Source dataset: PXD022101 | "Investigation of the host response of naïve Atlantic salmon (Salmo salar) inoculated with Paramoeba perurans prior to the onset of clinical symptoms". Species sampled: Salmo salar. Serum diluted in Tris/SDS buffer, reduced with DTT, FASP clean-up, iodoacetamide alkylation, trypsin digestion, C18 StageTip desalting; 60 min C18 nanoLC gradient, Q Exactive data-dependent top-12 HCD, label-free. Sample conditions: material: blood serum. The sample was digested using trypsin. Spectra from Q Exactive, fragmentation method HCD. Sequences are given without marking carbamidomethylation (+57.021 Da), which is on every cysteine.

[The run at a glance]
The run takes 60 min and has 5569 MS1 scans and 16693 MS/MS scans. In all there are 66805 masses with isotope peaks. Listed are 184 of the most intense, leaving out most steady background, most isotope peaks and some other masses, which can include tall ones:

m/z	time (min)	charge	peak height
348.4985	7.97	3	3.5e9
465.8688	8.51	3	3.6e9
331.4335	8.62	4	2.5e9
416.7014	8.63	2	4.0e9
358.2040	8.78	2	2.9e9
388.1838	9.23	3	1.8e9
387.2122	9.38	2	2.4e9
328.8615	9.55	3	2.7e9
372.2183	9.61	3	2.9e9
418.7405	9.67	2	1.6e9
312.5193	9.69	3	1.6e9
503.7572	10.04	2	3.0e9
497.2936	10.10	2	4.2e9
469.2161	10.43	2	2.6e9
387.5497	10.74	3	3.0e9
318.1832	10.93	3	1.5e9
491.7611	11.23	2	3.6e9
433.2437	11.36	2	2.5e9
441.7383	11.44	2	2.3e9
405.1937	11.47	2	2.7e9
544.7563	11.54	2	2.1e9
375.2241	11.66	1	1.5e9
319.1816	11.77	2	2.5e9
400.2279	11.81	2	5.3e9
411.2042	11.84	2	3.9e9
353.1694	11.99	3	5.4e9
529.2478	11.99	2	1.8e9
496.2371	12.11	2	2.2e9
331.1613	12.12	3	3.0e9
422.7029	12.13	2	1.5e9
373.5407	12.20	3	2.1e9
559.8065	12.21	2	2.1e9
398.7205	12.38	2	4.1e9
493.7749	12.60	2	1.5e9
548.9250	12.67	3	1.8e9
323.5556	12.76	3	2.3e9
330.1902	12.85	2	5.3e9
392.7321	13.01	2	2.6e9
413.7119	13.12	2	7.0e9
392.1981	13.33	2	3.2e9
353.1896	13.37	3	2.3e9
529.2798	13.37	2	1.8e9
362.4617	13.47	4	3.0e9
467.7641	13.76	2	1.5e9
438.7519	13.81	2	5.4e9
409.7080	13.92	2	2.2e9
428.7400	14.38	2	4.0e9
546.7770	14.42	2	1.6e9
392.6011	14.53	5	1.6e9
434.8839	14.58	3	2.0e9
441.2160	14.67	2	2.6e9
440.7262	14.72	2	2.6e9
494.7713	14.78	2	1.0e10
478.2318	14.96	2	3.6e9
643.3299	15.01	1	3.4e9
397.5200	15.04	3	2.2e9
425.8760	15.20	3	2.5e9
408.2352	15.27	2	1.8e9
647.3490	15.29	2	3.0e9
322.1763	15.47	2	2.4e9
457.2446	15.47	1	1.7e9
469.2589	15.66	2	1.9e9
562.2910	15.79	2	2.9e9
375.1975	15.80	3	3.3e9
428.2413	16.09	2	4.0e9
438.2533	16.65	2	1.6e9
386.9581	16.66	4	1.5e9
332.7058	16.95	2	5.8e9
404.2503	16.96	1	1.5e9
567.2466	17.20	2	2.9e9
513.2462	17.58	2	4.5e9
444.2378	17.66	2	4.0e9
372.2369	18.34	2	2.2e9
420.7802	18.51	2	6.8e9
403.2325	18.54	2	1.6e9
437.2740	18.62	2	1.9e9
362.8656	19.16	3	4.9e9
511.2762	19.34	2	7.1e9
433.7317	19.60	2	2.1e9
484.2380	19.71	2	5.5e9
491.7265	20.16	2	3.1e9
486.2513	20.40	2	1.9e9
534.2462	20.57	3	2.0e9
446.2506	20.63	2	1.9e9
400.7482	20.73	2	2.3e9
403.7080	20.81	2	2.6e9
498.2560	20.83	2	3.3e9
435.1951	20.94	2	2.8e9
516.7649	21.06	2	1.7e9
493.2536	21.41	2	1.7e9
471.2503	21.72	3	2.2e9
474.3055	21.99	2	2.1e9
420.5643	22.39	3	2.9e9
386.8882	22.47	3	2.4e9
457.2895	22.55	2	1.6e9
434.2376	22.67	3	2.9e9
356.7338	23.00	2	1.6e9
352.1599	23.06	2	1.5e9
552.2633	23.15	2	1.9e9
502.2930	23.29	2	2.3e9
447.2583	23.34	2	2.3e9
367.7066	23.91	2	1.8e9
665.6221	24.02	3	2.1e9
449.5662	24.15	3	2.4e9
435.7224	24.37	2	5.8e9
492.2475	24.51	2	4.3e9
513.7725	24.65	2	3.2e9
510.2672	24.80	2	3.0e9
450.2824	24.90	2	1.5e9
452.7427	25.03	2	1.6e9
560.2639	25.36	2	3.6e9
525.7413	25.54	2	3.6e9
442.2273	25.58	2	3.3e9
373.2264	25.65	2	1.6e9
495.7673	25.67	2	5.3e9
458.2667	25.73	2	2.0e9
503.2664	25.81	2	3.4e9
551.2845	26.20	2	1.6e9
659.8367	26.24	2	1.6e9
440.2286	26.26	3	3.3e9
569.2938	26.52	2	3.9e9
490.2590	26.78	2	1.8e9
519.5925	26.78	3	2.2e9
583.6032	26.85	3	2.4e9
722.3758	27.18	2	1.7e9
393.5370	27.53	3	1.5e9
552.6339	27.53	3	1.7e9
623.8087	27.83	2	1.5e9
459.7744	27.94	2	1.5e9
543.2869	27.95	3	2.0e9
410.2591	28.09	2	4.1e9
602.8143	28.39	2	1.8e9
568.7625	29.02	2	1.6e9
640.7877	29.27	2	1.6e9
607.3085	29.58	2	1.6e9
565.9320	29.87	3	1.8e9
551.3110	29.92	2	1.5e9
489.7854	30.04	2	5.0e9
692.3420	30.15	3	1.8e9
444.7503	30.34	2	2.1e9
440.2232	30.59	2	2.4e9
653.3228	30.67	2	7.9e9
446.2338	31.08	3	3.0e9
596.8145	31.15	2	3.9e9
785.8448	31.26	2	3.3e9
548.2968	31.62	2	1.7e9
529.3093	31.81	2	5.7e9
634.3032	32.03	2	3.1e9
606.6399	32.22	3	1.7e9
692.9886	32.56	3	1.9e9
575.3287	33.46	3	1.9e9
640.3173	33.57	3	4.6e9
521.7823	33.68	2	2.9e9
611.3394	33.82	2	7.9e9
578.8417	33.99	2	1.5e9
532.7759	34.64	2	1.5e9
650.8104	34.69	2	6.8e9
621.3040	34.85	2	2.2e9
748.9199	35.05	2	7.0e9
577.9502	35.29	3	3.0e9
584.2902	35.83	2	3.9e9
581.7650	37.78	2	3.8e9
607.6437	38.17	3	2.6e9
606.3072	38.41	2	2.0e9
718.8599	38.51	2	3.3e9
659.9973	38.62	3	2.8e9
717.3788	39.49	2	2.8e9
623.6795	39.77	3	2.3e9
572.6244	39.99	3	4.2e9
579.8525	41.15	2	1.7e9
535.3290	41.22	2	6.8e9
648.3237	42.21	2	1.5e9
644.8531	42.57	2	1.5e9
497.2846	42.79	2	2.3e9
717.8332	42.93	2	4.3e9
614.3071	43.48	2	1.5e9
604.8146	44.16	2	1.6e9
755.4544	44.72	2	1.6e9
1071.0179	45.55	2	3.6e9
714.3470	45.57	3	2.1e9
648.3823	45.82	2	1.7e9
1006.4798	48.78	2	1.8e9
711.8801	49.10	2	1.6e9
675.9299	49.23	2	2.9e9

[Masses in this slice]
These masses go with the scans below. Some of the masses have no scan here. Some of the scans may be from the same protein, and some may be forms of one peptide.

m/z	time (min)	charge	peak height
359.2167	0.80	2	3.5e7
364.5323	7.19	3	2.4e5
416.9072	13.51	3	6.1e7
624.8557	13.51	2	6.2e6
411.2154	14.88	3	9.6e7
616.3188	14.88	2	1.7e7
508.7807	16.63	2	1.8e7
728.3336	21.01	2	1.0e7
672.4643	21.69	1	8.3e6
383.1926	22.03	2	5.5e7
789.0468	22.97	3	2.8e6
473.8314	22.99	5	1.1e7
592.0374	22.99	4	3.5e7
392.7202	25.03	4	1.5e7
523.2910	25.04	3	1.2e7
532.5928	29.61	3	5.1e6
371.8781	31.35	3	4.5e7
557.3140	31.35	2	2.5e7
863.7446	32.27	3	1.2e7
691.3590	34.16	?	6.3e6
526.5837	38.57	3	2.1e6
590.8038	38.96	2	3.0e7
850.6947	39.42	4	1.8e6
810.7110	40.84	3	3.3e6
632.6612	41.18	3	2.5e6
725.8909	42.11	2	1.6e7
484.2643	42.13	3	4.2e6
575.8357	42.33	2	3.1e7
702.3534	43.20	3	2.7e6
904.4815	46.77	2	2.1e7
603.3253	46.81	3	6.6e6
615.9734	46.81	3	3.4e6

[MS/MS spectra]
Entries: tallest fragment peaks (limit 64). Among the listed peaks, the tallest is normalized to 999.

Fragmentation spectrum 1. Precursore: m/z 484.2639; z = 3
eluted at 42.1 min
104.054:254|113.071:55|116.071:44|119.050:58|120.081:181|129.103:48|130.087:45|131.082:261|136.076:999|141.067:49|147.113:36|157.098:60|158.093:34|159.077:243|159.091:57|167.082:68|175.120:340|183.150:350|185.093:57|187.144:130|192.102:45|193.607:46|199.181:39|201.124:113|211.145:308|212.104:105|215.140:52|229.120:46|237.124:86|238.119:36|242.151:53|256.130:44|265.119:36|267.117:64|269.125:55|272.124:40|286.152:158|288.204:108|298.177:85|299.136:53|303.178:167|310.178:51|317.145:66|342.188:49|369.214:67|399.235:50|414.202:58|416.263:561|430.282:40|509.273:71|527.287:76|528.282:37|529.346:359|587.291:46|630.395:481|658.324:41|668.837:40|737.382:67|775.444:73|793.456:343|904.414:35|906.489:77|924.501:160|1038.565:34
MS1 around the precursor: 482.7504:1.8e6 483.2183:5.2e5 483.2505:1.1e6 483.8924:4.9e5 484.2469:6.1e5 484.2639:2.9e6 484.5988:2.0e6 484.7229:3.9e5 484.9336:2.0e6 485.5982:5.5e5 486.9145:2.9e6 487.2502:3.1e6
Proposed peptide: ASASPLMYTLIQR [99%]
From: Transferrin receptor protein 1 (tfr1a, A0A1S3QWQ7)
Identified fragments: [(175.120, "y1"), (303.178, "y2"), (416.263, "y3"), (529.346, "y4"), (630.395, "y5"), (793.456, "y6"), (924.501, "y7"), (159.077, "b2"), (317.145, "b4"), (414.202, "b5"), (527.287, "b6"), (658.324, "b7"), (158.093, "y1-17"), (286.152, "y2-17"), (399.235, "y3-17"), (775.444, "y6-18"), (906.489, "y7-18"), (141.067, "b2-18"), (212.104, "b3-18"), (299.136, "b4-18"), (509.273, "b6-18"), (131.082, "a2"), (157.098, "SP-28 internal"), (167.082, "SP-18 internal"), (183.150, "PL-28 internal"), (185.093, "SP internal"), (187.144, "TL-28 internal"), (211.145, "PL internal"), (215.140, "TL internal"), (237.124, "YT-28 internal"), (238.119, "ASP-18 internal"), (242.151, "IQ internal"), (256.130, "ASP internal"), (265.119, "YT internal"), (298.177, "SPL internal"), (342.188, "PLM internal"), (369.214, "ASPL internal"), (104.054, "immonium M"), (136.076, "immonium Y")]

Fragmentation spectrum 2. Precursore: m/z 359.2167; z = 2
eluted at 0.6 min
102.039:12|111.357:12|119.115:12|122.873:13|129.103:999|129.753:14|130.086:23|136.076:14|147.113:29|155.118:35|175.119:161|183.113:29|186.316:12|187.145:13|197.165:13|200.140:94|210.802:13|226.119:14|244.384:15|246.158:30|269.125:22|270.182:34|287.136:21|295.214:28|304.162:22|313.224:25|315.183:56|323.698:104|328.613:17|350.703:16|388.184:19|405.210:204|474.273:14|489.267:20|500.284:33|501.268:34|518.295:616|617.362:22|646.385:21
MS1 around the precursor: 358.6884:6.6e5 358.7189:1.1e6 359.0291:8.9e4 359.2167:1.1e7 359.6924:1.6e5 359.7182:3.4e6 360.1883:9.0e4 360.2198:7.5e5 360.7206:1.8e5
Proposed peptide: AKINGSK [25%] or something else [75%]
Identified fragments: [(147.113, "y1"), (405.210, "y4"), (518.295, "y5"), (646.385, "y6"), (323.698, "y6^2"), (200.140, "b2"), (313.224, "b3"), (129.103, "y1-18"), (130.086, "y1-17"), (388.184, "y4-17"), (500.284, "y5-18"), (501.268, "y5-17"), (315.183, "y6-17^2"), (183.113, "b2-17"), (295.214, "b3-18"), (350.703, "p-17^2")]

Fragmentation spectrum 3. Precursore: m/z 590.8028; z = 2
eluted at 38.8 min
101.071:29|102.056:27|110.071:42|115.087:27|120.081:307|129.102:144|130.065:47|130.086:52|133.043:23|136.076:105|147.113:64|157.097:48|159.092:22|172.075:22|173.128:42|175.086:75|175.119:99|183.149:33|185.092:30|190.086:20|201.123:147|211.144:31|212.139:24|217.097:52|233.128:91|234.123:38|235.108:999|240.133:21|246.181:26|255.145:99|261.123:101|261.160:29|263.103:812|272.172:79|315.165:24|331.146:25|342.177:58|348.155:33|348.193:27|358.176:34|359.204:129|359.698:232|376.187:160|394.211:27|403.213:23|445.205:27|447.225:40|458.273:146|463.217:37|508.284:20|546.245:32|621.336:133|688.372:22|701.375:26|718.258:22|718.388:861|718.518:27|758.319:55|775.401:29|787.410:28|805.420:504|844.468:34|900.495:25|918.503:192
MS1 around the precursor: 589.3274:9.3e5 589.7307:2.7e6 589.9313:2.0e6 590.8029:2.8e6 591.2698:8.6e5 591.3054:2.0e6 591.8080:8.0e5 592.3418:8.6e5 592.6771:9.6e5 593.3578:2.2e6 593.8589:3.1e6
Proposed peptide: DFLSPYVSPR [99%]
From: Transferrin receptor protein 1 (tfr1a, A0A1S3QWQ7)
Identified fragments: [(175.119, "y1"), (272.172, "y2"), (359.204, "y3"), (458.273, "y4"), (621.336, "y5"), (718.388, "y6"), (359.698, "y6^2"), (805.420, "y7"), (403.213, "y7^2"), (918.503, "y8"), (263.103, "b2"), (376.187, "b3"), (463.217, "b4"), (255.145, "y2-17"), (342.177, "y3-17"), (787.410, "y7-18"), (394.211, "y7-18^2"), (900.495, "y8-18"), (358.176, "b3-18"), (445.205, "b4-18"), (235.108, "a2"), (348.193, "a3"), (157.097, "SP-28 internal"), (173.128, "LS-28 internal"), (185.092, "SP internal"), (201.123, "LS internal"), (233.128, "PY-28 internal"), (261.123, "PY internal"), (261.160, "FL internal"), (348.155, "SPY internal"), (447.225, "SPYV internal"), (120.081, "immonium F"), (136.076, "immonium Y")]

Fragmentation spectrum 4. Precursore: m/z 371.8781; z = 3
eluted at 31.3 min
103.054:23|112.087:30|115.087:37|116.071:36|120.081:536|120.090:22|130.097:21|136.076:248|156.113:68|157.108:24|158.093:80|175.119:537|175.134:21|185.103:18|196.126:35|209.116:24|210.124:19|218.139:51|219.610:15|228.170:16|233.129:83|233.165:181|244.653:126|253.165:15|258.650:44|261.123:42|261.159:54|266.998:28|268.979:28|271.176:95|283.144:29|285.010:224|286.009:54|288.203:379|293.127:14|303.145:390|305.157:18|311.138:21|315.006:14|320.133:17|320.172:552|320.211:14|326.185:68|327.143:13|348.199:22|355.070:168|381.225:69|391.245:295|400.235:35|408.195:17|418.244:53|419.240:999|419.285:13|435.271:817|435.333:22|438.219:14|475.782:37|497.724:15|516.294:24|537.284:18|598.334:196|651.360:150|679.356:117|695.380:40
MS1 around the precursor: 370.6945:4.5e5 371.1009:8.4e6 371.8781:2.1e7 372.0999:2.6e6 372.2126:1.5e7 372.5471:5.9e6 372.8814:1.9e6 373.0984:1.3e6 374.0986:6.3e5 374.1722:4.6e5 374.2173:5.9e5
Proposed peptide: YRVPYFIR [99%]
From: Alpha-2-macroglobulin (LOC106612537, A0ABM3FAY5)
Identified fragments: [(175.119, "y1"), (288.203, "y2"), (435.271, "y3"), (218.139, "y3^2"), (598.334, "y4"), (348.199, "y5^2"), (475.782, "y7^2"), (320.172, "b2"), (419.240, "b3"), (210.124, "b3^2"), (516.294, "b4"), (258.650, "b4^2"), (679.356, "b5"), (157.108, "y1-18"), (158.093, "y1-17"), (271.176, "y2-17"), (418.244, "y3-17"), (303.145, "b2-17"), (391.245, "a3"), (651.360, "a5"), (233.129, "PY-28 internal"), (233.165, "FI-28 internal"), (261.123, "PY internal"), (261.159, "FI internal"), (283.144, "YF-28 internal"), (311.138, "YF internal"), (408.195, "PYF internal"), (112.087, "immonium R-17"), (120.081, "immonium F"), (136.076, "immonium Y")]

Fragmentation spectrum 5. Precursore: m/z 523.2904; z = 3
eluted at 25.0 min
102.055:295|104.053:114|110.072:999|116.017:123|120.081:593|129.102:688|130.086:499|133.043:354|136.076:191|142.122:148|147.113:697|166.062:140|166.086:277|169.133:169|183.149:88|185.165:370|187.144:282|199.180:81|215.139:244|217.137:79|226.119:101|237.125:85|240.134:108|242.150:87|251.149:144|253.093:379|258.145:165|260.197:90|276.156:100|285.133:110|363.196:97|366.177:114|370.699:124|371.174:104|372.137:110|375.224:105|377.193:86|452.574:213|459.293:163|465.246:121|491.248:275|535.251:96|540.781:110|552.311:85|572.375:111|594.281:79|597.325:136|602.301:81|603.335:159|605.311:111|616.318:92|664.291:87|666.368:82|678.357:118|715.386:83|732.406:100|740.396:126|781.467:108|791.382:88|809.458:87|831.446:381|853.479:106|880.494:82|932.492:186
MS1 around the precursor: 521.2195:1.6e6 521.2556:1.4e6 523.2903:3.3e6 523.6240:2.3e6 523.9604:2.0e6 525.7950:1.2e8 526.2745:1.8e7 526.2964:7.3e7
Proposed peptide: LVHDHLLHLDVEK [99%]
From: Transferrin receptor protein 1 (tfr1a, A0A1S3QWQ7)
Identified fragments: [(147.113, "y1"), (276.156, "y2"), (375.224, "y3"), (603.335, "y5"), (740.396, "y6"), (370.699, "y6^2"), (853.479, "y7"), (552.311, "y9^2"), (678.357, "y11^2"), (452.574, "y11^3"), (465.246, "b4"), (602.301, "b5"), (715.386, "b6"), (597.325, "b10^2"), (129.102, "y1-18"), (130.086, "y1-17"), (258.145, "y2-18"), (185.165, "a2"), (366.177, "DHL internal"), (102.055, "immonium E"), (110.072, "immonium H")]

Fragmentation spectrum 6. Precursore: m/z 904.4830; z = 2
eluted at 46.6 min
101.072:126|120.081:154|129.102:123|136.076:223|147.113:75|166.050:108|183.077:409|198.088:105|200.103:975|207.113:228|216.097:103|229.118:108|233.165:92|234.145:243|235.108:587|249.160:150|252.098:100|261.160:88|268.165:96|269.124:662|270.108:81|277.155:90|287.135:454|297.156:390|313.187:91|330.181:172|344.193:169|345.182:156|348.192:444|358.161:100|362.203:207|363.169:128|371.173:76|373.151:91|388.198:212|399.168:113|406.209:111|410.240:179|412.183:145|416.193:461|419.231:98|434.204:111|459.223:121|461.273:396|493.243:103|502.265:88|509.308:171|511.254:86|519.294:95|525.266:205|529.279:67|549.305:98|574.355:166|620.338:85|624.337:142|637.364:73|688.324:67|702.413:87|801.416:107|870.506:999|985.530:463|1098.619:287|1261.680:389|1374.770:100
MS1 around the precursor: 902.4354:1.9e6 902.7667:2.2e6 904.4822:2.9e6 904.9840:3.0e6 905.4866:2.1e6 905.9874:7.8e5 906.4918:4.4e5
Proposed peptide: AQSFIYIDPAQIVQSK [99%]
From: Alpha-2-macroglobulin (LOC106612537, A0ABM3FAY5)
Identified fragments: [(147.113, "y1"), (234.145, "y2"), (362.203, "y3"), (461.273, "y4"), (574.355, "y5"), (702.413, "y6"), (870.506, "y8"), (985.530, "y9"), (1098.619, "y10"), (1261.680, "y11"), (1374.770, "y12"), (200.103, "b2"), (287.135, "b3"), (434.204, "b4"), (129.102, "y1-18"), (344.193, "y3-18"), (183.077, "b2-17"), (269.124, "b3-18"), (270.108, "b3-17"), (416.193, "b4-18"), (529.279, "b5-18"), (406.209, "a4"), (198.088, "QS-18 internal"), (207.113, "SF-28 internal"), (216.097, "QS internal"), (229.118, "ID internal"), (233.165, "FI-28 internal"), (235.108, "SF internal"), (249.160, "IY-28 internal"), (261.160, "FI internal"), (277.155, "IY internal"), (297.156, "PAQ internal"), (313.187, "AQI internal"), (330.181, "SFI-18 internal"), (348.192, "SFI internal"), (363.169, "QSF internal"), (410.240, "PAQI internal"), (412.183, "DPAQ internal"), (509.308, "PAQIV internal"), (511.254, "SFIY internal"), (637.364, "PAQIVQ internal"), (101.072, "immonium Q"), (120.081, "immonium F"), (136.076, "immonium Y")]

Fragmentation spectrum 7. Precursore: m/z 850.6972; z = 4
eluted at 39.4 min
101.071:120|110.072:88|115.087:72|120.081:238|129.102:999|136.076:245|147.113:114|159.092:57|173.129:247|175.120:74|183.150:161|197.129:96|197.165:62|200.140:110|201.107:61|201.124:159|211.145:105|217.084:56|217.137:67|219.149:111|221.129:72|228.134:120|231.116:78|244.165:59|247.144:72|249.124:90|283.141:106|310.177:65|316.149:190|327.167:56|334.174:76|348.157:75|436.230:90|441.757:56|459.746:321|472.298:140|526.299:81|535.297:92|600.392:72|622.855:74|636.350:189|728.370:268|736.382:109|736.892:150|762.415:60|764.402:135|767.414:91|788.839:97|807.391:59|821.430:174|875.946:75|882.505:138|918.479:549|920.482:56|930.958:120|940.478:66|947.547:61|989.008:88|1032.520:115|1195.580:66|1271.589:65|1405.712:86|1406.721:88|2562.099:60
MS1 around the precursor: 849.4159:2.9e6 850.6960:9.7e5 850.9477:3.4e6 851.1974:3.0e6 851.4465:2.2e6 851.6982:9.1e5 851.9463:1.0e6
Proposed peptide: KVMIKPYSPMTFVQTDKPIYNPGQTVNFR [99%]
From: Alpha-2-macroglobulin (LOC106612537, A0ABM3FAY5)
Identified fragments: [(175.120, "y1"), (436.230, "y3"), (535.297, "y4"), (636.350, "y5"), (764.402, "y6"), (821.430, "y7"), (918.479, "y8"), (459.746, "y8^2"), (1032.520, "y9"), (1195.580, "y10"), (1405.712, "y12"), (767.414, "y13^2"), (989.008, "y17^2"), (472.298, "b4"), (600.392, "b5"), (947.547, "b8"), (930.958, "y16-17^2"), (211.145, "b2-17"), (228.134, "b4-17^2"), (1406.721, "b12-17"), (283.141, "PGQ internal"), (348.157, "PYS internal"), (101.071, "immonium Q"), (120.081, "immonium F"), (136.076, "immonium Y")]

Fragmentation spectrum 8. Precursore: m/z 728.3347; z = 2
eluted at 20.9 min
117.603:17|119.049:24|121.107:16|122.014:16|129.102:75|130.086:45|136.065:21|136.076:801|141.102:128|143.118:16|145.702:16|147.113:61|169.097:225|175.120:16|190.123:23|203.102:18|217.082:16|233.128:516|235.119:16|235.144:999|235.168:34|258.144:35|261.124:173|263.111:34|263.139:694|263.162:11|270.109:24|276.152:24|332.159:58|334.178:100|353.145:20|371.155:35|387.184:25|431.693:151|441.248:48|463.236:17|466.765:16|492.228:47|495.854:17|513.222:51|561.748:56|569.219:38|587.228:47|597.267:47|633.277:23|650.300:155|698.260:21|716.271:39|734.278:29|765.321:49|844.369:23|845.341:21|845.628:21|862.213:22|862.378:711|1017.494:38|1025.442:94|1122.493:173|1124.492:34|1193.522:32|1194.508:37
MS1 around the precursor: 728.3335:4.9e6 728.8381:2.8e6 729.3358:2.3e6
Proposed peptide: YVAPYPDGTSEEK [99%]
From: Alpha-2-macroglobulin (LOC106612537, A0ABM3FAY5)
Identified fragments: [(147.113, "y1"), (276.152, "y2"), (492.228, "y4"), (650.300, "y6"), (765.321, "y7"), (862.378, "y8"), (431.693, "y8^2"), (1025.442, "y9"), (513.222, "y9^2"), (1122.493, "y10"), (561.748, "y10^2"), (1193.522, "y11"), (597.267, "y11^2"), (263.139, "b2"), (334.178, "b3"), (129.102, "y1-18"), (130.086, "y1-17"), (258.144, "y2-18"), (387.184, "y3-18"), (633.277, "y6-17"), (844.369, "y8-18"), (845.341, "y8-17"), (235.144, "a2"), (141.102, "AP-28 internal"), (169.097, "AP internal"), (217.082, "SE internal"), (233.128, "PY-28 internal"), (261.124, "PY internal"), (270.109, "PDG internal"), (332.159, "APY internal"), (371.155, "PDGT internal"), (587.228, "PDGTSE internal"), (136.076, "immonium Y")]

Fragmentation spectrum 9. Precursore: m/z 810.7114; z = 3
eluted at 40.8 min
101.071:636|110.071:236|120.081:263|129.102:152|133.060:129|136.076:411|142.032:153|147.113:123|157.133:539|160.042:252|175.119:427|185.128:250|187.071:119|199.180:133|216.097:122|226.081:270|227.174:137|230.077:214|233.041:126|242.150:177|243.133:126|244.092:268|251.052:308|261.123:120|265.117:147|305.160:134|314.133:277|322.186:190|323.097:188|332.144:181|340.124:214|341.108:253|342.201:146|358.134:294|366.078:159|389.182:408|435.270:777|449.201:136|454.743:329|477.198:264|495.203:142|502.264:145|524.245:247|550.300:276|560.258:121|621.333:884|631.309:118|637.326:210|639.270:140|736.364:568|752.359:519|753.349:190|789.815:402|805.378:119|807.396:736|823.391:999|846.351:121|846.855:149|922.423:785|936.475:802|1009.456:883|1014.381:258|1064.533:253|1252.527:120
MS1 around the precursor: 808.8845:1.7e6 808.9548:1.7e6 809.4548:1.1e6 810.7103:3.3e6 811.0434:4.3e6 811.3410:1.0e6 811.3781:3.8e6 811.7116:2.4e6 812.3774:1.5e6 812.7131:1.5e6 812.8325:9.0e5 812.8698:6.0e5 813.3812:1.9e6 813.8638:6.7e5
Proposed peptide: ALSDHLDALQNDQSDADADLFR [99%]
From: Transferrin receptor protein 1 (tfr1a, A0A1S3QWQ7)
Identified fragments: [(175.119, "y1"), (322.186, "y2"), (435.270, "y3"), (550.300, "y4"), (621.333, "y5"), (736.364, "y6"), (807.396, "y7"), (922.423, "y8"), (1009.456, "y9"), (185.128, "b2"), (524.245, "b5"), (637.326, "b6"), (752.359, "b7"), (823.391, "b8"), (936.475, "b9"), (1064.533, "b10"), (305.160, "y2-17"), (560.258, "y10-18^2"), (805.378, "b8-18"), (157.133, "a2"), (187.071, "DA internal"), (216.097, "QS internal"), (230.077, "ND internal"), (242.150, "LQ internal"), (244.092, "DQ internal"), (340.124, "SDH internal"), (358.134, "QND internal"), (101.071, "immonium Q"), (110.071, "immonium H"), (120.081, "immonium F")]

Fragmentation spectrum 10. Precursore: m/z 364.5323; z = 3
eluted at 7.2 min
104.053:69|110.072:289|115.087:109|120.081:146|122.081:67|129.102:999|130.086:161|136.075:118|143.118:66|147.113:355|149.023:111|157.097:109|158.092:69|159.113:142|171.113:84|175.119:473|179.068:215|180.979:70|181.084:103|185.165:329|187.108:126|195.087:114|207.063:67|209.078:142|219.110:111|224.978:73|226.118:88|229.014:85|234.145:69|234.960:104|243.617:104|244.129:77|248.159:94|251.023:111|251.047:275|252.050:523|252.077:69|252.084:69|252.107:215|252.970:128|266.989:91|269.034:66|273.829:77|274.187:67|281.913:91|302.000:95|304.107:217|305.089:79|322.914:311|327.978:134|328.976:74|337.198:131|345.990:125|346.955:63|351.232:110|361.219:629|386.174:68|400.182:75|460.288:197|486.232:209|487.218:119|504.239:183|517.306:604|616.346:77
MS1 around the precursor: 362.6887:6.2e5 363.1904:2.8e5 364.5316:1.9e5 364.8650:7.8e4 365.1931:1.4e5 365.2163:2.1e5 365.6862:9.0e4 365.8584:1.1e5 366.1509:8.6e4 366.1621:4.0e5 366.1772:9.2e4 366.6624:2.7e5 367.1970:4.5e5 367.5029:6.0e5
Proposed peptide: KSSNSAGVSVR [99%]
From: Phosphatidylcholine-sterol acyltransferase (LOC106586453, A0A1S3PNN7)
Identified fragments: [(175.119, "y1"), (274.187, "y2"), (361.219, "y3"), (460.288, "y4"), (517.306, "y5"), (504.239, "b5"), (158.092, "y1-17"), (400.182, "b4-17"), (486.232, "b5-18"), (487.218, "b5-17"), (243.617, "b5-18^2"), (226.118, "GVS-18 internal"), (244.129, "GVS internal")]

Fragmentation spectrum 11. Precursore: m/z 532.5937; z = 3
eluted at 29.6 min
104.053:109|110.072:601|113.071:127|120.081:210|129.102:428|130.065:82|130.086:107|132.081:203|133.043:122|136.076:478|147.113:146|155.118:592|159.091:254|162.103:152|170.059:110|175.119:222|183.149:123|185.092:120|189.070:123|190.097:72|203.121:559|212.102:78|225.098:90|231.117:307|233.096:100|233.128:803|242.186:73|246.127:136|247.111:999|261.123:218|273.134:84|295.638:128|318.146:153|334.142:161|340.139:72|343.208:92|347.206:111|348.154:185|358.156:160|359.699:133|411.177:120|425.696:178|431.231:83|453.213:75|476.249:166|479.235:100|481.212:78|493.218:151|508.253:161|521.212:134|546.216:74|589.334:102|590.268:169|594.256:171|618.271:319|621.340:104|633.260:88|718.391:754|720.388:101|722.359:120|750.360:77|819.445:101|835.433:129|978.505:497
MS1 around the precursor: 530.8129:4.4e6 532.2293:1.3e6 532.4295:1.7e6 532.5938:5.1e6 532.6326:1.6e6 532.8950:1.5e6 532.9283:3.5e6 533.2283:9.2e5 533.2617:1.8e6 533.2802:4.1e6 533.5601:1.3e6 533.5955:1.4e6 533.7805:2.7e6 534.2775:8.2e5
Proposed peptide: PYGYHPYPLTMTR [99%]
From: Alpha-2-macroglobulin (LOC106612537, A0ABM3FAY5)
Identified fragments: [(175.119, "y1"), (508.253, "y4"), (621.340, "y5"), (718.391, "y6"), (359.699, "y6^2"), (978.505, "y8"), (261.123, "b2"), (318.146, "b3"), (481.212, "b4"), (618.271, "b5"), (233.128, "a2"), (453.213, "a4"), (590.268, "a5"), (334.142, "TMT internal"), (521.212, "YGYH internal"), (104.053, "immonium M"), (110.072, "immonium H"), (136.076, "immonium Y")]

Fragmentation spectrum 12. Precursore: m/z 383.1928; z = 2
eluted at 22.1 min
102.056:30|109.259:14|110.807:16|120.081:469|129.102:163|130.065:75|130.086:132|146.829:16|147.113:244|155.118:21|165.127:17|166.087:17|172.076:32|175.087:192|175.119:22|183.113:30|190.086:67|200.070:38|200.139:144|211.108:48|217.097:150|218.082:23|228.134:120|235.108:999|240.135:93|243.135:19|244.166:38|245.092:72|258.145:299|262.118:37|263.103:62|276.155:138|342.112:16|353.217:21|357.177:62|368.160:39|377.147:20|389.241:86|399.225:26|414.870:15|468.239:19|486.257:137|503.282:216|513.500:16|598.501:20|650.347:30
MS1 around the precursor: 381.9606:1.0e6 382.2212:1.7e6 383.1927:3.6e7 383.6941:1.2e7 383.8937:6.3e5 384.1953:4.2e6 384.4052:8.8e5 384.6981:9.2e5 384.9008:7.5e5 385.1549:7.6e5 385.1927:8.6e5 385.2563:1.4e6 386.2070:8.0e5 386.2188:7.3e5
Proposed peptide: unassigned

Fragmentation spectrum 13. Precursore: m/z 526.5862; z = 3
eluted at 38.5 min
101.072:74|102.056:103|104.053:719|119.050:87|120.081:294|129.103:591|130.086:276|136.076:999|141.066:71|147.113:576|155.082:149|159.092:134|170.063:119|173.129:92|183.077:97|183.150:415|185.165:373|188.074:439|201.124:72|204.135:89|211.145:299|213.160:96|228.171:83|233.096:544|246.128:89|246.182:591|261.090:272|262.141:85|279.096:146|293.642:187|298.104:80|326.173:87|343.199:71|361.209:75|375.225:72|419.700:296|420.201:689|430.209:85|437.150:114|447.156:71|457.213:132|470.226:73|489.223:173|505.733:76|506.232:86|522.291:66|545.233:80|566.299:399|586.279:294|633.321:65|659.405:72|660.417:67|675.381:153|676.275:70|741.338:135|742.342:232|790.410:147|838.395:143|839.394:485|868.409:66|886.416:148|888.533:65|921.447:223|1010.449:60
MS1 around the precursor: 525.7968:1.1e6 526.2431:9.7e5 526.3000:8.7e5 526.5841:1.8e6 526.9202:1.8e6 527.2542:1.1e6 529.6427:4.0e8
Proposed peptide: MEADPLMDWKDVK [90%]
From: Transferrin receptor protein 1 (tfr1a, A0A1S3QWQ7)
Identified fragments: [(147.113, "y1"), (246.182, "y2"), (361.209, "y3"), (675.381, "y5"), (790.410, "y6"), (921.447, "y7"), (566.299, "y9^2"), (261.090, "b2"), (447.156, "b4"), (129.103, "y1-18"), (130.086, "y1-17"), (228.171, "y2-18"), (343.199, "y3-18"), (233.096, "a2"), (326.173, "DPL internal"), (430.209, "DWK internal"), (457.213, "DPLM internal"), (545.233, "DWKD internal"), (102.056, "immonium E"), (104.053, "immonium M"), (159.092, "immonium W")]

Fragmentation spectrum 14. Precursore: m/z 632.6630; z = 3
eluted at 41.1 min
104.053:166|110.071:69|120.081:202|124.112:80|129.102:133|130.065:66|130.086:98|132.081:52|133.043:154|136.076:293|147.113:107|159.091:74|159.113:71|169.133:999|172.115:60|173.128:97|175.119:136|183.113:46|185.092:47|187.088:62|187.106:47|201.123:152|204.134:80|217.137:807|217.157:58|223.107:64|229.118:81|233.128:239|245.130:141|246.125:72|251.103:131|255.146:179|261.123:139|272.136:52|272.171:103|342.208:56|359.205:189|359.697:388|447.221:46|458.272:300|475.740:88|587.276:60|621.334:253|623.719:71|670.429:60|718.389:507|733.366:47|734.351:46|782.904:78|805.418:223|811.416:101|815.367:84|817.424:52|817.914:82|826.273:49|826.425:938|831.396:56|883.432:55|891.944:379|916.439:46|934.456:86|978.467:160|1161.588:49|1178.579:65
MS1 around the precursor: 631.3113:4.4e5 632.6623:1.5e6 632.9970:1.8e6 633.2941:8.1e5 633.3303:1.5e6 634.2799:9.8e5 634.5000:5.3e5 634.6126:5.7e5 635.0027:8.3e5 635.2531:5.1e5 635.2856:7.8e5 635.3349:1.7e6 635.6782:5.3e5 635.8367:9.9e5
Compared with scan 3, the neutral mass is about 715.38 Da heavier. The peaks in common include scan 3's y1, y2, y3, y4, y5, y6, y6^2 and y7. Shifted by that mass: scan 3's b2 to 978.467 (b8 here), b4 to 1178.579 (b10 here).
Proposed peptide: IMSVERDFLSPYVSPR [99%]
From: Transferrin receptor protein 1 (tfr1a, A0A1S3QWQ7)
Identified fragments: [(175.119, "y1"), (272.171, "y2"), (359.205, "y3"), (458.272, "y4"), (621.334, "y5"), (718.389, "y6"), (359.697, "y6^2"), (805.418, "y7"), (733.366, "y12^2"), (782.904, "y13^2"), (826.425, "y14^2"), (891.944, "y15^2"), (245.130, "b2"), (831.396, "b7"), (978.467, "b8"), (1178.579, "b10"), (255.146, "y2-17"), (817.424, "y14-18^2"), (817.914, "y14-17^2"), (883.432, "y15-17^2"), (217.137, "a2"), (159.113, "SV-28 internal"), (173.128, "LS-28 internal"), (183.113, "LS-18 internal"), (185.092, "SP internal"), (187.106, "SV internal"), (201.123, "LS internal"), (229.118, "VE internal"), (233.128, "PY-28 internal"), (261.123, "PY internal"), (272.136, "RD internal"), (447.221, "SPYV internal"), (104.053, "immonium M"), (120.081, "immonium F"), (136.076, "immonium Y")]

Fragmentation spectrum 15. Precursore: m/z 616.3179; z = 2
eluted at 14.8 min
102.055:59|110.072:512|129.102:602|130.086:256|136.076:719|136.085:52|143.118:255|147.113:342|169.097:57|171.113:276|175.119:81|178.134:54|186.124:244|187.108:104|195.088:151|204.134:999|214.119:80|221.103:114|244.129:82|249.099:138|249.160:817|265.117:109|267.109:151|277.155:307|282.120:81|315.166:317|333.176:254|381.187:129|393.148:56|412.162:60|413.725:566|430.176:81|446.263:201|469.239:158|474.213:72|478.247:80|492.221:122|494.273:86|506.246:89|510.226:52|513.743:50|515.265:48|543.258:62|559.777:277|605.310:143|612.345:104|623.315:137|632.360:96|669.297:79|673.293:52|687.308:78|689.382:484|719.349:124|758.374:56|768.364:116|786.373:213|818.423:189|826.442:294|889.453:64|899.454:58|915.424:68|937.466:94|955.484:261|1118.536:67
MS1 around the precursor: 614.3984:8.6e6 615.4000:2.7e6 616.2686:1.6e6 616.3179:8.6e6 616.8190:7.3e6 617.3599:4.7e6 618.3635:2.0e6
Proposed peptide: IYEHGSVIEGK [99%]
From: Alpha-2-macroglobulin (LOC106612537, A0ABM3FAY5)
Identified fragments: [(147.113, "y1"), (204.134, "y2"), (333.176, "y3"), (446.263, "y4"), (632.360, "y6"), (689.382, "y7"), (826.442, "y8"), (413.725, "y8^2"), (955.484, "y9"), (478.247, "y9^2"), (1118.536, "y10"), (559.777, "y10^2"), (277.155, "b2"), (543.258, "b4"), (687.308, "b6"), (786.373, "b7"), (899.454, "b8"), (129.102, "y1-18"), (130.086, "y1-17"), (186.124, "y2-18"), (187.108, "y2-17"), (315.166, "y3-18"), (937.466, "y9-18"), (469.239, "y9-18^2"), (669.297, "b6-18"), (768.364, "b7-18"), (249.160, "a2"), (195.088, "HG internal"), (244.129, "GSV internal"), (249.099, "EH-18 internal"), (267.109, "EH internal"), (282.120, "HGS internal"), (381.187, "HGSV internal"), (102.055, "immonium E"), (110.072, "immonium H"), (136.076, "immonium Y")]

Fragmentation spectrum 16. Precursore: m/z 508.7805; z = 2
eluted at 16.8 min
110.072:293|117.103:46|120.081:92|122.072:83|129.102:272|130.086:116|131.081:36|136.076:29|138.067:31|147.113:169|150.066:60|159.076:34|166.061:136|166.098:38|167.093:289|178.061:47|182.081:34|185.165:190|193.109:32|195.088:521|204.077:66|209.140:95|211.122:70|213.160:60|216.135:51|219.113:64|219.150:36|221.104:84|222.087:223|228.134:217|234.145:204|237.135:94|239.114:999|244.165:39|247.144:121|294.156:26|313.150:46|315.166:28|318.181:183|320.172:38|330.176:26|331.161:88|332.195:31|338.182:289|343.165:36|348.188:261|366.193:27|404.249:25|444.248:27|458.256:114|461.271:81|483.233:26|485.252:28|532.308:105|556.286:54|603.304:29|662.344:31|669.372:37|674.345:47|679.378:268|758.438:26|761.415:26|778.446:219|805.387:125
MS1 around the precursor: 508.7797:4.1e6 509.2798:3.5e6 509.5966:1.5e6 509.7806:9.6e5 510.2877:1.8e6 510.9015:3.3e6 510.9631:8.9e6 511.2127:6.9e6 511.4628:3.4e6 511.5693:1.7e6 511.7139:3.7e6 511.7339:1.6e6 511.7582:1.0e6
Proposed peptide: THVFAINSK [99%]
From: Transferrin receptor protein 1 (tfr1a, A0A1S3QWQ7)
Identified fragments: [(147.113, "y1"), (234.145, "y2"), (348.188, "y3"), (461.271, "y4"), (532.308, "y5"), (679.378, "y6"), (778.446, "y7"), (458.256, "y8^2"), (239.114, "b2"), (338.182, "b3"), (485.252, "b4"), (556.286, "b5"), (669.372, "b6"), (129.102, "y1-18"), (130.086, "y1-17"), (216.135, "y2-18"), (330.176, "y3-18"), (331.161, "y3-17"), (444.248, "y4-17"), (662.344, "y6-17"), (761.415, "y7-17"), (221.104, "b2-18"), (320.172, "b3-18"), (211.122, "a2"), (209.140, "HV-28 internal"), (219.113, "FA internal"), (219.150, "VF-28 internal"), (228.134, "IN internal"), (237.135, "HV internal"), (247.144, "VF internal"), (315.166, "INS internal"), (318.181, "VFA internal"), (332.195, "FAI internal"), (110.072, "immonium H"), (120.081, "immonium F")]

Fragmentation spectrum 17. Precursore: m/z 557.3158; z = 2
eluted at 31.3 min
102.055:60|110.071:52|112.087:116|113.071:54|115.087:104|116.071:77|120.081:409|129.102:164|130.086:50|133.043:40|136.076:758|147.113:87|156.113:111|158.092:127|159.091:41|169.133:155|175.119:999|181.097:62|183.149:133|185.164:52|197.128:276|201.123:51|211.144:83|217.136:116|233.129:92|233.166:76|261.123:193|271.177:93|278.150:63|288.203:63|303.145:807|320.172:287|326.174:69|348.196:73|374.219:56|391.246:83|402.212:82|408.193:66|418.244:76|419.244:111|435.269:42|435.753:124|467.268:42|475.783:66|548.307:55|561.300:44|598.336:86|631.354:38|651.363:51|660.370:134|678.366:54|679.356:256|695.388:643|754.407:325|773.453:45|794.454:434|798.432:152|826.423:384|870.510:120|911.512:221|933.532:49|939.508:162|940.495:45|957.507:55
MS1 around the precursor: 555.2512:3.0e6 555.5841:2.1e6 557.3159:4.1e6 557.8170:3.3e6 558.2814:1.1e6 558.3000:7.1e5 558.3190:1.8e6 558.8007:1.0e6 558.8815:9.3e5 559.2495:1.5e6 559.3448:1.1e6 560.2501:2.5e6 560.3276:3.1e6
The same neutral mass as scan 4, at another charge and at about the same time. Recurring here: scan 4's b3, b5, y1, y2, y3, y4, y5^2 and y7^2.
Proposed peptide: YRVPYFIR [99%]
From: Alpha-2-macroglobulin (LOC106612537, A0ABM3FAY5)
Identified fragments: [(175.119, "y1"), (288.203, "y2"), (435.269, "y3"), (598.336, "y4"), (695.388, "y5"), (348.196, "y5^2"), (794.454, "y6"), (475.783, "y7^2"), (320.172, "b2"), (419.244, "b3"), (679.356, "b5"), (826.423, "b6"), (939.508, "b7"), (158.092, "y1-17"), (271.177, "y2-17"), (418.244, "y3-17"), (678.366, "y5-17"), (933.532, "y7-17"), (467.268, "y7-17^2"), (303.145, "b2-17"), (402.212, "b3-17"), (391.246, "a3"), (651.363, "a5"), (798.432, "a6"), (911.512, "a7"), (548.307, "p-18^2"), (169.133, "VP-28 internal"), (197.128, "VP internal"), (233.129, "PY-28 internal"), (261.123, "PY internal"), (408.193, "PYF internal"), (112.087, "immonium R-17"), (120.081, "immonium F"), (136.076, "immonium Y")]

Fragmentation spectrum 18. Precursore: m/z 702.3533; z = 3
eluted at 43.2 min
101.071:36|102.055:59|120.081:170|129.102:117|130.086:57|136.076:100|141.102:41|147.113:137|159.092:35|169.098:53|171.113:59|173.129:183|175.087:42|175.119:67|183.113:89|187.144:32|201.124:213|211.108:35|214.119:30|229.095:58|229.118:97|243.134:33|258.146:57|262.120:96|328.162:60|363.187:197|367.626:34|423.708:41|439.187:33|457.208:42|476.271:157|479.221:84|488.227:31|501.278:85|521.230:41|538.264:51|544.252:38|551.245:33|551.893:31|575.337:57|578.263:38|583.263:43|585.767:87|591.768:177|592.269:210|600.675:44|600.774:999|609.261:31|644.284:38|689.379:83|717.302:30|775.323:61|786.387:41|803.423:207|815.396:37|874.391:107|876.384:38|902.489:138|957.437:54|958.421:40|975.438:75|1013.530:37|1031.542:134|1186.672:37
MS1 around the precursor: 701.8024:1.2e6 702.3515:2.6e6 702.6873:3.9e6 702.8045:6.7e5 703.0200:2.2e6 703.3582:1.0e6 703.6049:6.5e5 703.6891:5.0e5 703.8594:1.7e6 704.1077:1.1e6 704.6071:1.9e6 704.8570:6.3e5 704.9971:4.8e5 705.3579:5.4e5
Proposed peptide: LGDDKDMVTVEVNNVLSEK [99%]
From: Transferrin receptor protein 1 (tfr1a, A0A1S3QWQ7)
Identified fragments: [(147.113, "y1"), (363.187, "y3"), (476.271, "y4"), (575.337, "y5"), (689.379, "y6"), (803.423, "y7"), (902.489, "y8"), (1031.542, "y9"), (171.113, "b2"), (644.284, "b6"), (775.323, "b7"), (874.391, "b8"), (975.438, "b9"), (488.227, "b9^2"), (815.396, "b15^2"), (129.102, "y1-18"), (130.086, "y1-17"), (786.387, "y7-17"), (1013.530, "y9-18"), (957.437, "b9-18"), (958.421, "b9-17"), (479.221, "b9-18^2"), (258.146, "a3"), (328.162, "VNN internal"), (102.055, "immonium E")]

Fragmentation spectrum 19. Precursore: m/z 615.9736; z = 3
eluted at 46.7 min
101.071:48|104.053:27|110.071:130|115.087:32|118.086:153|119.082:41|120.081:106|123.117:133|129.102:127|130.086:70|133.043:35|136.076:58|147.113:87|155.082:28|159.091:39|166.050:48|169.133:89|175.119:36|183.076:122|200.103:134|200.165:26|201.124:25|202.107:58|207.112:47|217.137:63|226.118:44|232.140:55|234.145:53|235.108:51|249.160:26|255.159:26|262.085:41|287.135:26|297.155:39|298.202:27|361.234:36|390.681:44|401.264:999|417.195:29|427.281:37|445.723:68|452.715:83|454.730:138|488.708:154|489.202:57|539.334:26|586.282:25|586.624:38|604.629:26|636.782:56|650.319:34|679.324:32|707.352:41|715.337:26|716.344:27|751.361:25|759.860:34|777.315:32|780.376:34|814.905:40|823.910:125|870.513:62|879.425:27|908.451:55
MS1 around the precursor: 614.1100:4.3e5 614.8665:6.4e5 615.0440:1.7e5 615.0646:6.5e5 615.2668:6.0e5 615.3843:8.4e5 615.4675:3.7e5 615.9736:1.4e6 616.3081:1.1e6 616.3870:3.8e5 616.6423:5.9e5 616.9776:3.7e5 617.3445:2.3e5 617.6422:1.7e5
Proposed peptide: AQSFIYIDPAQIVQSK and a calcium ion in place of two protons (+37.947 Da), position not fixed by the fragments [40%] or something else [60%]
From: Alpha-2-macroglobulin (LOC106612537, A0ABM3FAY5), if the peptide is right
Identified fragments: [(147.113, "y1"), (234.145, "y2"), (870.513, "y8"), (650.319, "y11^2"), (823.910, "y14^2"), (200.103, "b2"), (287.135, "b3"), (129.102, "y1-18"), (130.086, "y1-17"), (814.905, "y14-18^2"), (879.425, "y15-17^2"), (183.076, "b2-17"), (297.155, "PAQ internal"), (101.071, "immonium Q"), (120.081, "immonium F"), (136.076, "immonium Y")]

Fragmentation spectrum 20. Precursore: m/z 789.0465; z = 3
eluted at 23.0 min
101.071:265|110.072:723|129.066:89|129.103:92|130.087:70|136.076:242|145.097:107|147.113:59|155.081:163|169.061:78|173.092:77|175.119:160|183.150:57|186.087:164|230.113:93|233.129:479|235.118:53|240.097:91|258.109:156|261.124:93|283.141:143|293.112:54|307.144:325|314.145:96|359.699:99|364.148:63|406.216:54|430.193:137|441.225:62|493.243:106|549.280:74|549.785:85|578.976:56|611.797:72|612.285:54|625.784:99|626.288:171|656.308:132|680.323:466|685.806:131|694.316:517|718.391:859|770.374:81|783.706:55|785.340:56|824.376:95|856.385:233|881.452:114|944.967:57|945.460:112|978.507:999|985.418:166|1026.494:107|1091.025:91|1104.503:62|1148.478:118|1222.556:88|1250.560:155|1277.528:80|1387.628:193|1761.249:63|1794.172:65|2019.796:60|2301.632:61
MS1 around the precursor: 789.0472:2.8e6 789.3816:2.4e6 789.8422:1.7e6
Against scan 11, the neutral mass is about 769.36 Da heavier. The peaks in common include scan 11's y1, y6, y6^2 and y8. Moved by the same mass: that scan's b4 to 1250.560 (b10 here), b5 to 1387.628 (b11 here).
Proposed peptide: GQQYHRPYGYHPYPLTMTR [99%]
From: Alpha-2-macroglobulin (LOC106612537, A0ABM3FAY5)
Identified fragments: [(175.119, "y1"), (718.391, "y6"), (359.699, "y6^2"), (881.452, "y7"), (441.225, "y7^2"), (978.507, "y8"), (944.967, "y15^2"), (1026.494, "y16^2"), (186.087, "b2"), (314.145, "b3"), (770.374, "b6"), (1250.560, "b10"), (625.784, "b10^2"), (1387.628, "b11"), (694.316, "b11^2"), (824.376, "b13^2"), (549.280, "y9-18^2"), (169.061, "b2-17"), (685.806, "b11-17^2"), (233.129, "PY-28 internal"), (235.118, "HP internal"), (261.124, "PY internal"), (101.071, "immonium Q"), (110.072, "immonium H"), (136.076, "immonium Y"), (549.785, "y9-18^2 iso1")]
Apparently also in the isolation window: ATQEYEAEYSVCK [z=2] - y1 147.113, b2 173.092, y2 307.144, b4 430.193, y4 493.243, y5 656.308, y7 856.385, y10 1277.528

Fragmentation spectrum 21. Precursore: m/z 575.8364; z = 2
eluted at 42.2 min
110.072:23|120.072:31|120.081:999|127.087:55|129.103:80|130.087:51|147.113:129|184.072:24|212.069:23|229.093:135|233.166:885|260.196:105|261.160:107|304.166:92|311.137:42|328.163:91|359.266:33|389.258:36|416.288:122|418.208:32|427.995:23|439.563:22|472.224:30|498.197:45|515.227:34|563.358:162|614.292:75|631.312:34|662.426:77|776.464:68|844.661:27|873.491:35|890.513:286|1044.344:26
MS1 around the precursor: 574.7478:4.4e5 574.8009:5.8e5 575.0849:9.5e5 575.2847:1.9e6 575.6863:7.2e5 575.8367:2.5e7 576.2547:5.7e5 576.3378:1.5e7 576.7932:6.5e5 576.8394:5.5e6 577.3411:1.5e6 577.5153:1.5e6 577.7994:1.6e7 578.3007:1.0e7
Proposed peptide: FINNVFGVIK [99%]
From: Transferrin receptor protein 1 (tfr1a, A0A1S3QWQ7)
Identified fragments: [(147.113, "y1"), (260.196, "y2"), (359.266, "y3"), (416.288, "y4"), (563.358, "y5"), (662.426, "y6"), (776.464, "y7"), (890.513, "y8"), (261.160, "b2"), (129.103, "y1-18"), (130.087, "y1-17"), (873.491, "y8-17"), (472.224, "b4-17"), (233.166, "a2"), (229.093, "NN internal"), (304.166, "VFG internal"), (328.163, "NNV internal"), (418.208, "NVFG internal"), (120.081, "immonium F")]

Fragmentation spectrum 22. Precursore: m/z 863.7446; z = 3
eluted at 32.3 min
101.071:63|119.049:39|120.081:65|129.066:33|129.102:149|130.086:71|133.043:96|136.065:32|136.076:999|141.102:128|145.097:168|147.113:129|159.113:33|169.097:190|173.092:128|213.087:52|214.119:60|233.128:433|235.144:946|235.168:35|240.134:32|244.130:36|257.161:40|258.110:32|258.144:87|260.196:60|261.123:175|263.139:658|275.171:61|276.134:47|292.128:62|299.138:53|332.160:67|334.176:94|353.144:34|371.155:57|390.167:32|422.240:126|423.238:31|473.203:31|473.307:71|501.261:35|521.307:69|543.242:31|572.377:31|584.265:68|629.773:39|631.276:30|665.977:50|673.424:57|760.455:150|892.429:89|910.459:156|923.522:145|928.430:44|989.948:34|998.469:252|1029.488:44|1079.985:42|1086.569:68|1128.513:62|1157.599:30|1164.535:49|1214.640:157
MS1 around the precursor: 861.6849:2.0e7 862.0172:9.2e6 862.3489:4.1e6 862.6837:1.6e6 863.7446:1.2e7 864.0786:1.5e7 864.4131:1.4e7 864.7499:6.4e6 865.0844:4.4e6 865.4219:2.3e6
Against scan 8, this peptide measures about 1133.56 Da heavier. Recurring here: that scan's b2, b3 and y1. Shifted by that mass, divided by the ion's charge: that scan's y8^2 to 998.469 (y17^2 here), y9^2 to 1079.985 (y18^2 here), y10^2 to 1128.513 (y19^2 here).
Proposed peptide: YVAPYPDGTSEEKNQPYEVFQK [90%]
From: Alpha-2-macroglobulin (LOC106612537, A0ABM3FAY5)
Identified fragments: [(147.113, "y1"), (275.171, "y2"), (422.240, "y3"), (521.307, "y4"), (910.459, "y7"), (892.429, "y15^2"), (998.469, "y17^2"), (1079.985, "y18^2"), (1128.513, "y19^2"), (263.139, "b2"), (334.176, "b3"), (129.102, "y1-18"), (130.086, "y1-17"), (257.161, "y2-18"), (258.144, "y2-17"), (989.948, "y17-17^2"), (235.144, "a2"), (141.102, "AP-28 internal"), (169.097, "AP internal"), (213.087, "PD internal"), (233.128, "PY-28 internal"), (261.123, "PY internal"), (276.134, "FQ internal"), (332.160, "APY internal"), (371.155, "PDGT internal"), (390.167, "PYE internal"), (473.203, "PYPD internal"), (631.276, "PYPDGT internal"), (101.071, "immonium Q"), (120.081, "immonium F"), (136.076, "immonium Y")]

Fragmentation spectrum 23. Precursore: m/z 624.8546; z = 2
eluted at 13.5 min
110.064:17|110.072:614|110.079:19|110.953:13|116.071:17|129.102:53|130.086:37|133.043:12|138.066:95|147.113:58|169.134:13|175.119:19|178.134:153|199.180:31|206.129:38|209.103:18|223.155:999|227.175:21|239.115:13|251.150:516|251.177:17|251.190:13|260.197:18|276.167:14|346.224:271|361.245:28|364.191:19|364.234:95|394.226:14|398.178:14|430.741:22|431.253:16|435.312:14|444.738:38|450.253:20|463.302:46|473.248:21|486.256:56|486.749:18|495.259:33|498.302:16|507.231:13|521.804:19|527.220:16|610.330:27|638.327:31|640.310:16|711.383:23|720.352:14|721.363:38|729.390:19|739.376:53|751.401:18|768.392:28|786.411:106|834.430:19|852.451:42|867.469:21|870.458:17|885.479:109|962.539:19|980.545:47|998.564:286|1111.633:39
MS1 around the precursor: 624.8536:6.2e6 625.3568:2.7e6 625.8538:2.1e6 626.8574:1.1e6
Proposed peptide: HILVGSGSHTLK [99%]
From: Transferrin receptor protein 1 (tfr1a, A0A1S3QWQ7)
Identified fragments: [(147.113, "y1"), (260.197, "y2"), (361.245, "y3"), (498.302, "y4"), (729.390, "y7"), (786.411, "y8"), (885.479, "y9"), (998.564, "y10"), (251.150, "b2"), (364.234, "b3"), (463.302, "b4"), (444.738, "b9^2"), (495.259, "b10^2"), (129.102, "y1-18"), (130.086, "y1-17"), (711.383, "y7-18"), (768.392, "y8-18"), (867.469, "y9-18"), (980.545, "y10-18"), (346.224, "b3-18"), (870.458, "b9-18"), (486.256, "b10-18^2"), (223.155, "a2"), (199.180, "IL-28 internal"), (227.175, "IL internal"), (239.115, "HT internal"), (110.072, "immonium H")]

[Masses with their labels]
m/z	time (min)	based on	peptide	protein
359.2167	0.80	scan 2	AKINGSK (only a guess)	-
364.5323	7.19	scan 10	KSSNSAGVSVR	Phosphatidylcholine-sterol acyltransferase (A0A1S3PNN7)
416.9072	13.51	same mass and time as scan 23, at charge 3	HILVGSGSHTLK	tfr1a
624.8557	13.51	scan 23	HILVGSGSHTLK	tfr1a
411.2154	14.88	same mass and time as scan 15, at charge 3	IYEHGSVIEGK	Alpha-2-macroglobulin (A0ABM3FAY5)
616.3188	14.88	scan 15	IYEHGSVIEGK	Alpha-2-macroglobulin (A0ABM3FAY5)
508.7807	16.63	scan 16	THVFAINSK	tfr1a
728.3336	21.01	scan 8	YVAPYPDGTSEEK	Alpha-2-macroglobulin (A0ABM3FAY5)
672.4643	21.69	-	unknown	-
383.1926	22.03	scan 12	unknown	-
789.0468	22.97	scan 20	GQQYHRPYGYHPYPLTMTR	Alpha-2-macroglobulin (A0ABM3FAY5)
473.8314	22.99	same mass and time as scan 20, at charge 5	GQQYHRPYGYHPYPLTMTR	Alpha-2-macroglobulin (A0ABM3FAY5)
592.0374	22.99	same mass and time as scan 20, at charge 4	GQQYHRPYGYHPYPLTMTR	Alpha-2-macroglobulin (A0ABM3FAY5)
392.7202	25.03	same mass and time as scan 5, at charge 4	LVHDHLLHLDVEK	tfr1a
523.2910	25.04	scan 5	LVHDHLLHLDVEK	tfr1a
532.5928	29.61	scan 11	PYGYHPYPLTMTR	Alpha-2-macroglobulin (A0ABM3FAY5)
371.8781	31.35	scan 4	YRVPYFIR	Alpha-2-macroglobulin (A0ABM3FAY5)
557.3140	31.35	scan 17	YRVPYFIR	Alpha-2-macroglobulin (A0ABM3FAY5)
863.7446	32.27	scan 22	YVAPYPDGTSEEKNQPYEVFQK	Alpha-2-macroglobulin (A0ABM3FAY5)
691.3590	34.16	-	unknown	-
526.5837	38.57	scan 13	MEADPLMDWKDVK	tfr1a
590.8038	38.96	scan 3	DFLSPYVSPR	tfr1a
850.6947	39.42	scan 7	KVMIKPYSPMTFVQTDKPIYNPGQTVNFR	Alpha-2-macroglobulin (A0ABM3FAY5)
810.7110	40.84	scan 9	ALSDHLDALQNDQSDADADLFR	tfr1a
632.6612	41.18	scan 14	IMSVERDFLSPYVSPR	tfr1a
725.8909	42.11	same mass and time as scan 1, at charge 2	ASASPLMYTLIQR	tfr1a
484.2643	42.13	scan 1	ASASPLMYTLIQR	tfr1a
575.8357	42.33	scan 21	FINNVFGVIK	tfr1a
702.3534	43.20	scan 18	LGDDKDMVTVEVNNVLSEK	tfr1a
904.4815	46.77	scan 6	AQSFIYIDPAQIVQSK	Alpha-2-macroglobulin (A0ABM3FAY5)
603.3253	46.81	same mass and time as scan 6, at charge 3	AQSFIYIDPAQIVQSK	Alpha-2-macroglobulin (A0ABM3FAY5)
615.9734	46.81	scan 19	AQSFIYIDPAQIVQSK with a calcium ion in place of two protons (+37.947 Da); the site is not settled (only a guess)	Alpha-2-macroglobulin (A0ABM3FAY5), if the peptide is right

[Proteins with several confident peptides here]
- Scans 1, 3, 5, 9, 13, 14, 16, 18, 21 and 23: 10 peptides of Transferrin receptor protein 1 (tfr1a, A0A1S3QWQ7). These scans cover residues 124-136, 364-392, 494-506, 605-617, 624-632, 689-704 and 710-743 of its 771 residues.
- Scans 4, 6, 7, 8, 11, 15, 17, 20 and 22: 8 peptides of Alpha-2-macroglobulin (LOC106612537, A0ABM3FAY5). These scans cover residues 117-145, 367-377, 446-453, 664-685, 706-724 and 1073-1088 of its 1472 residues. Scan 19 may belong here too.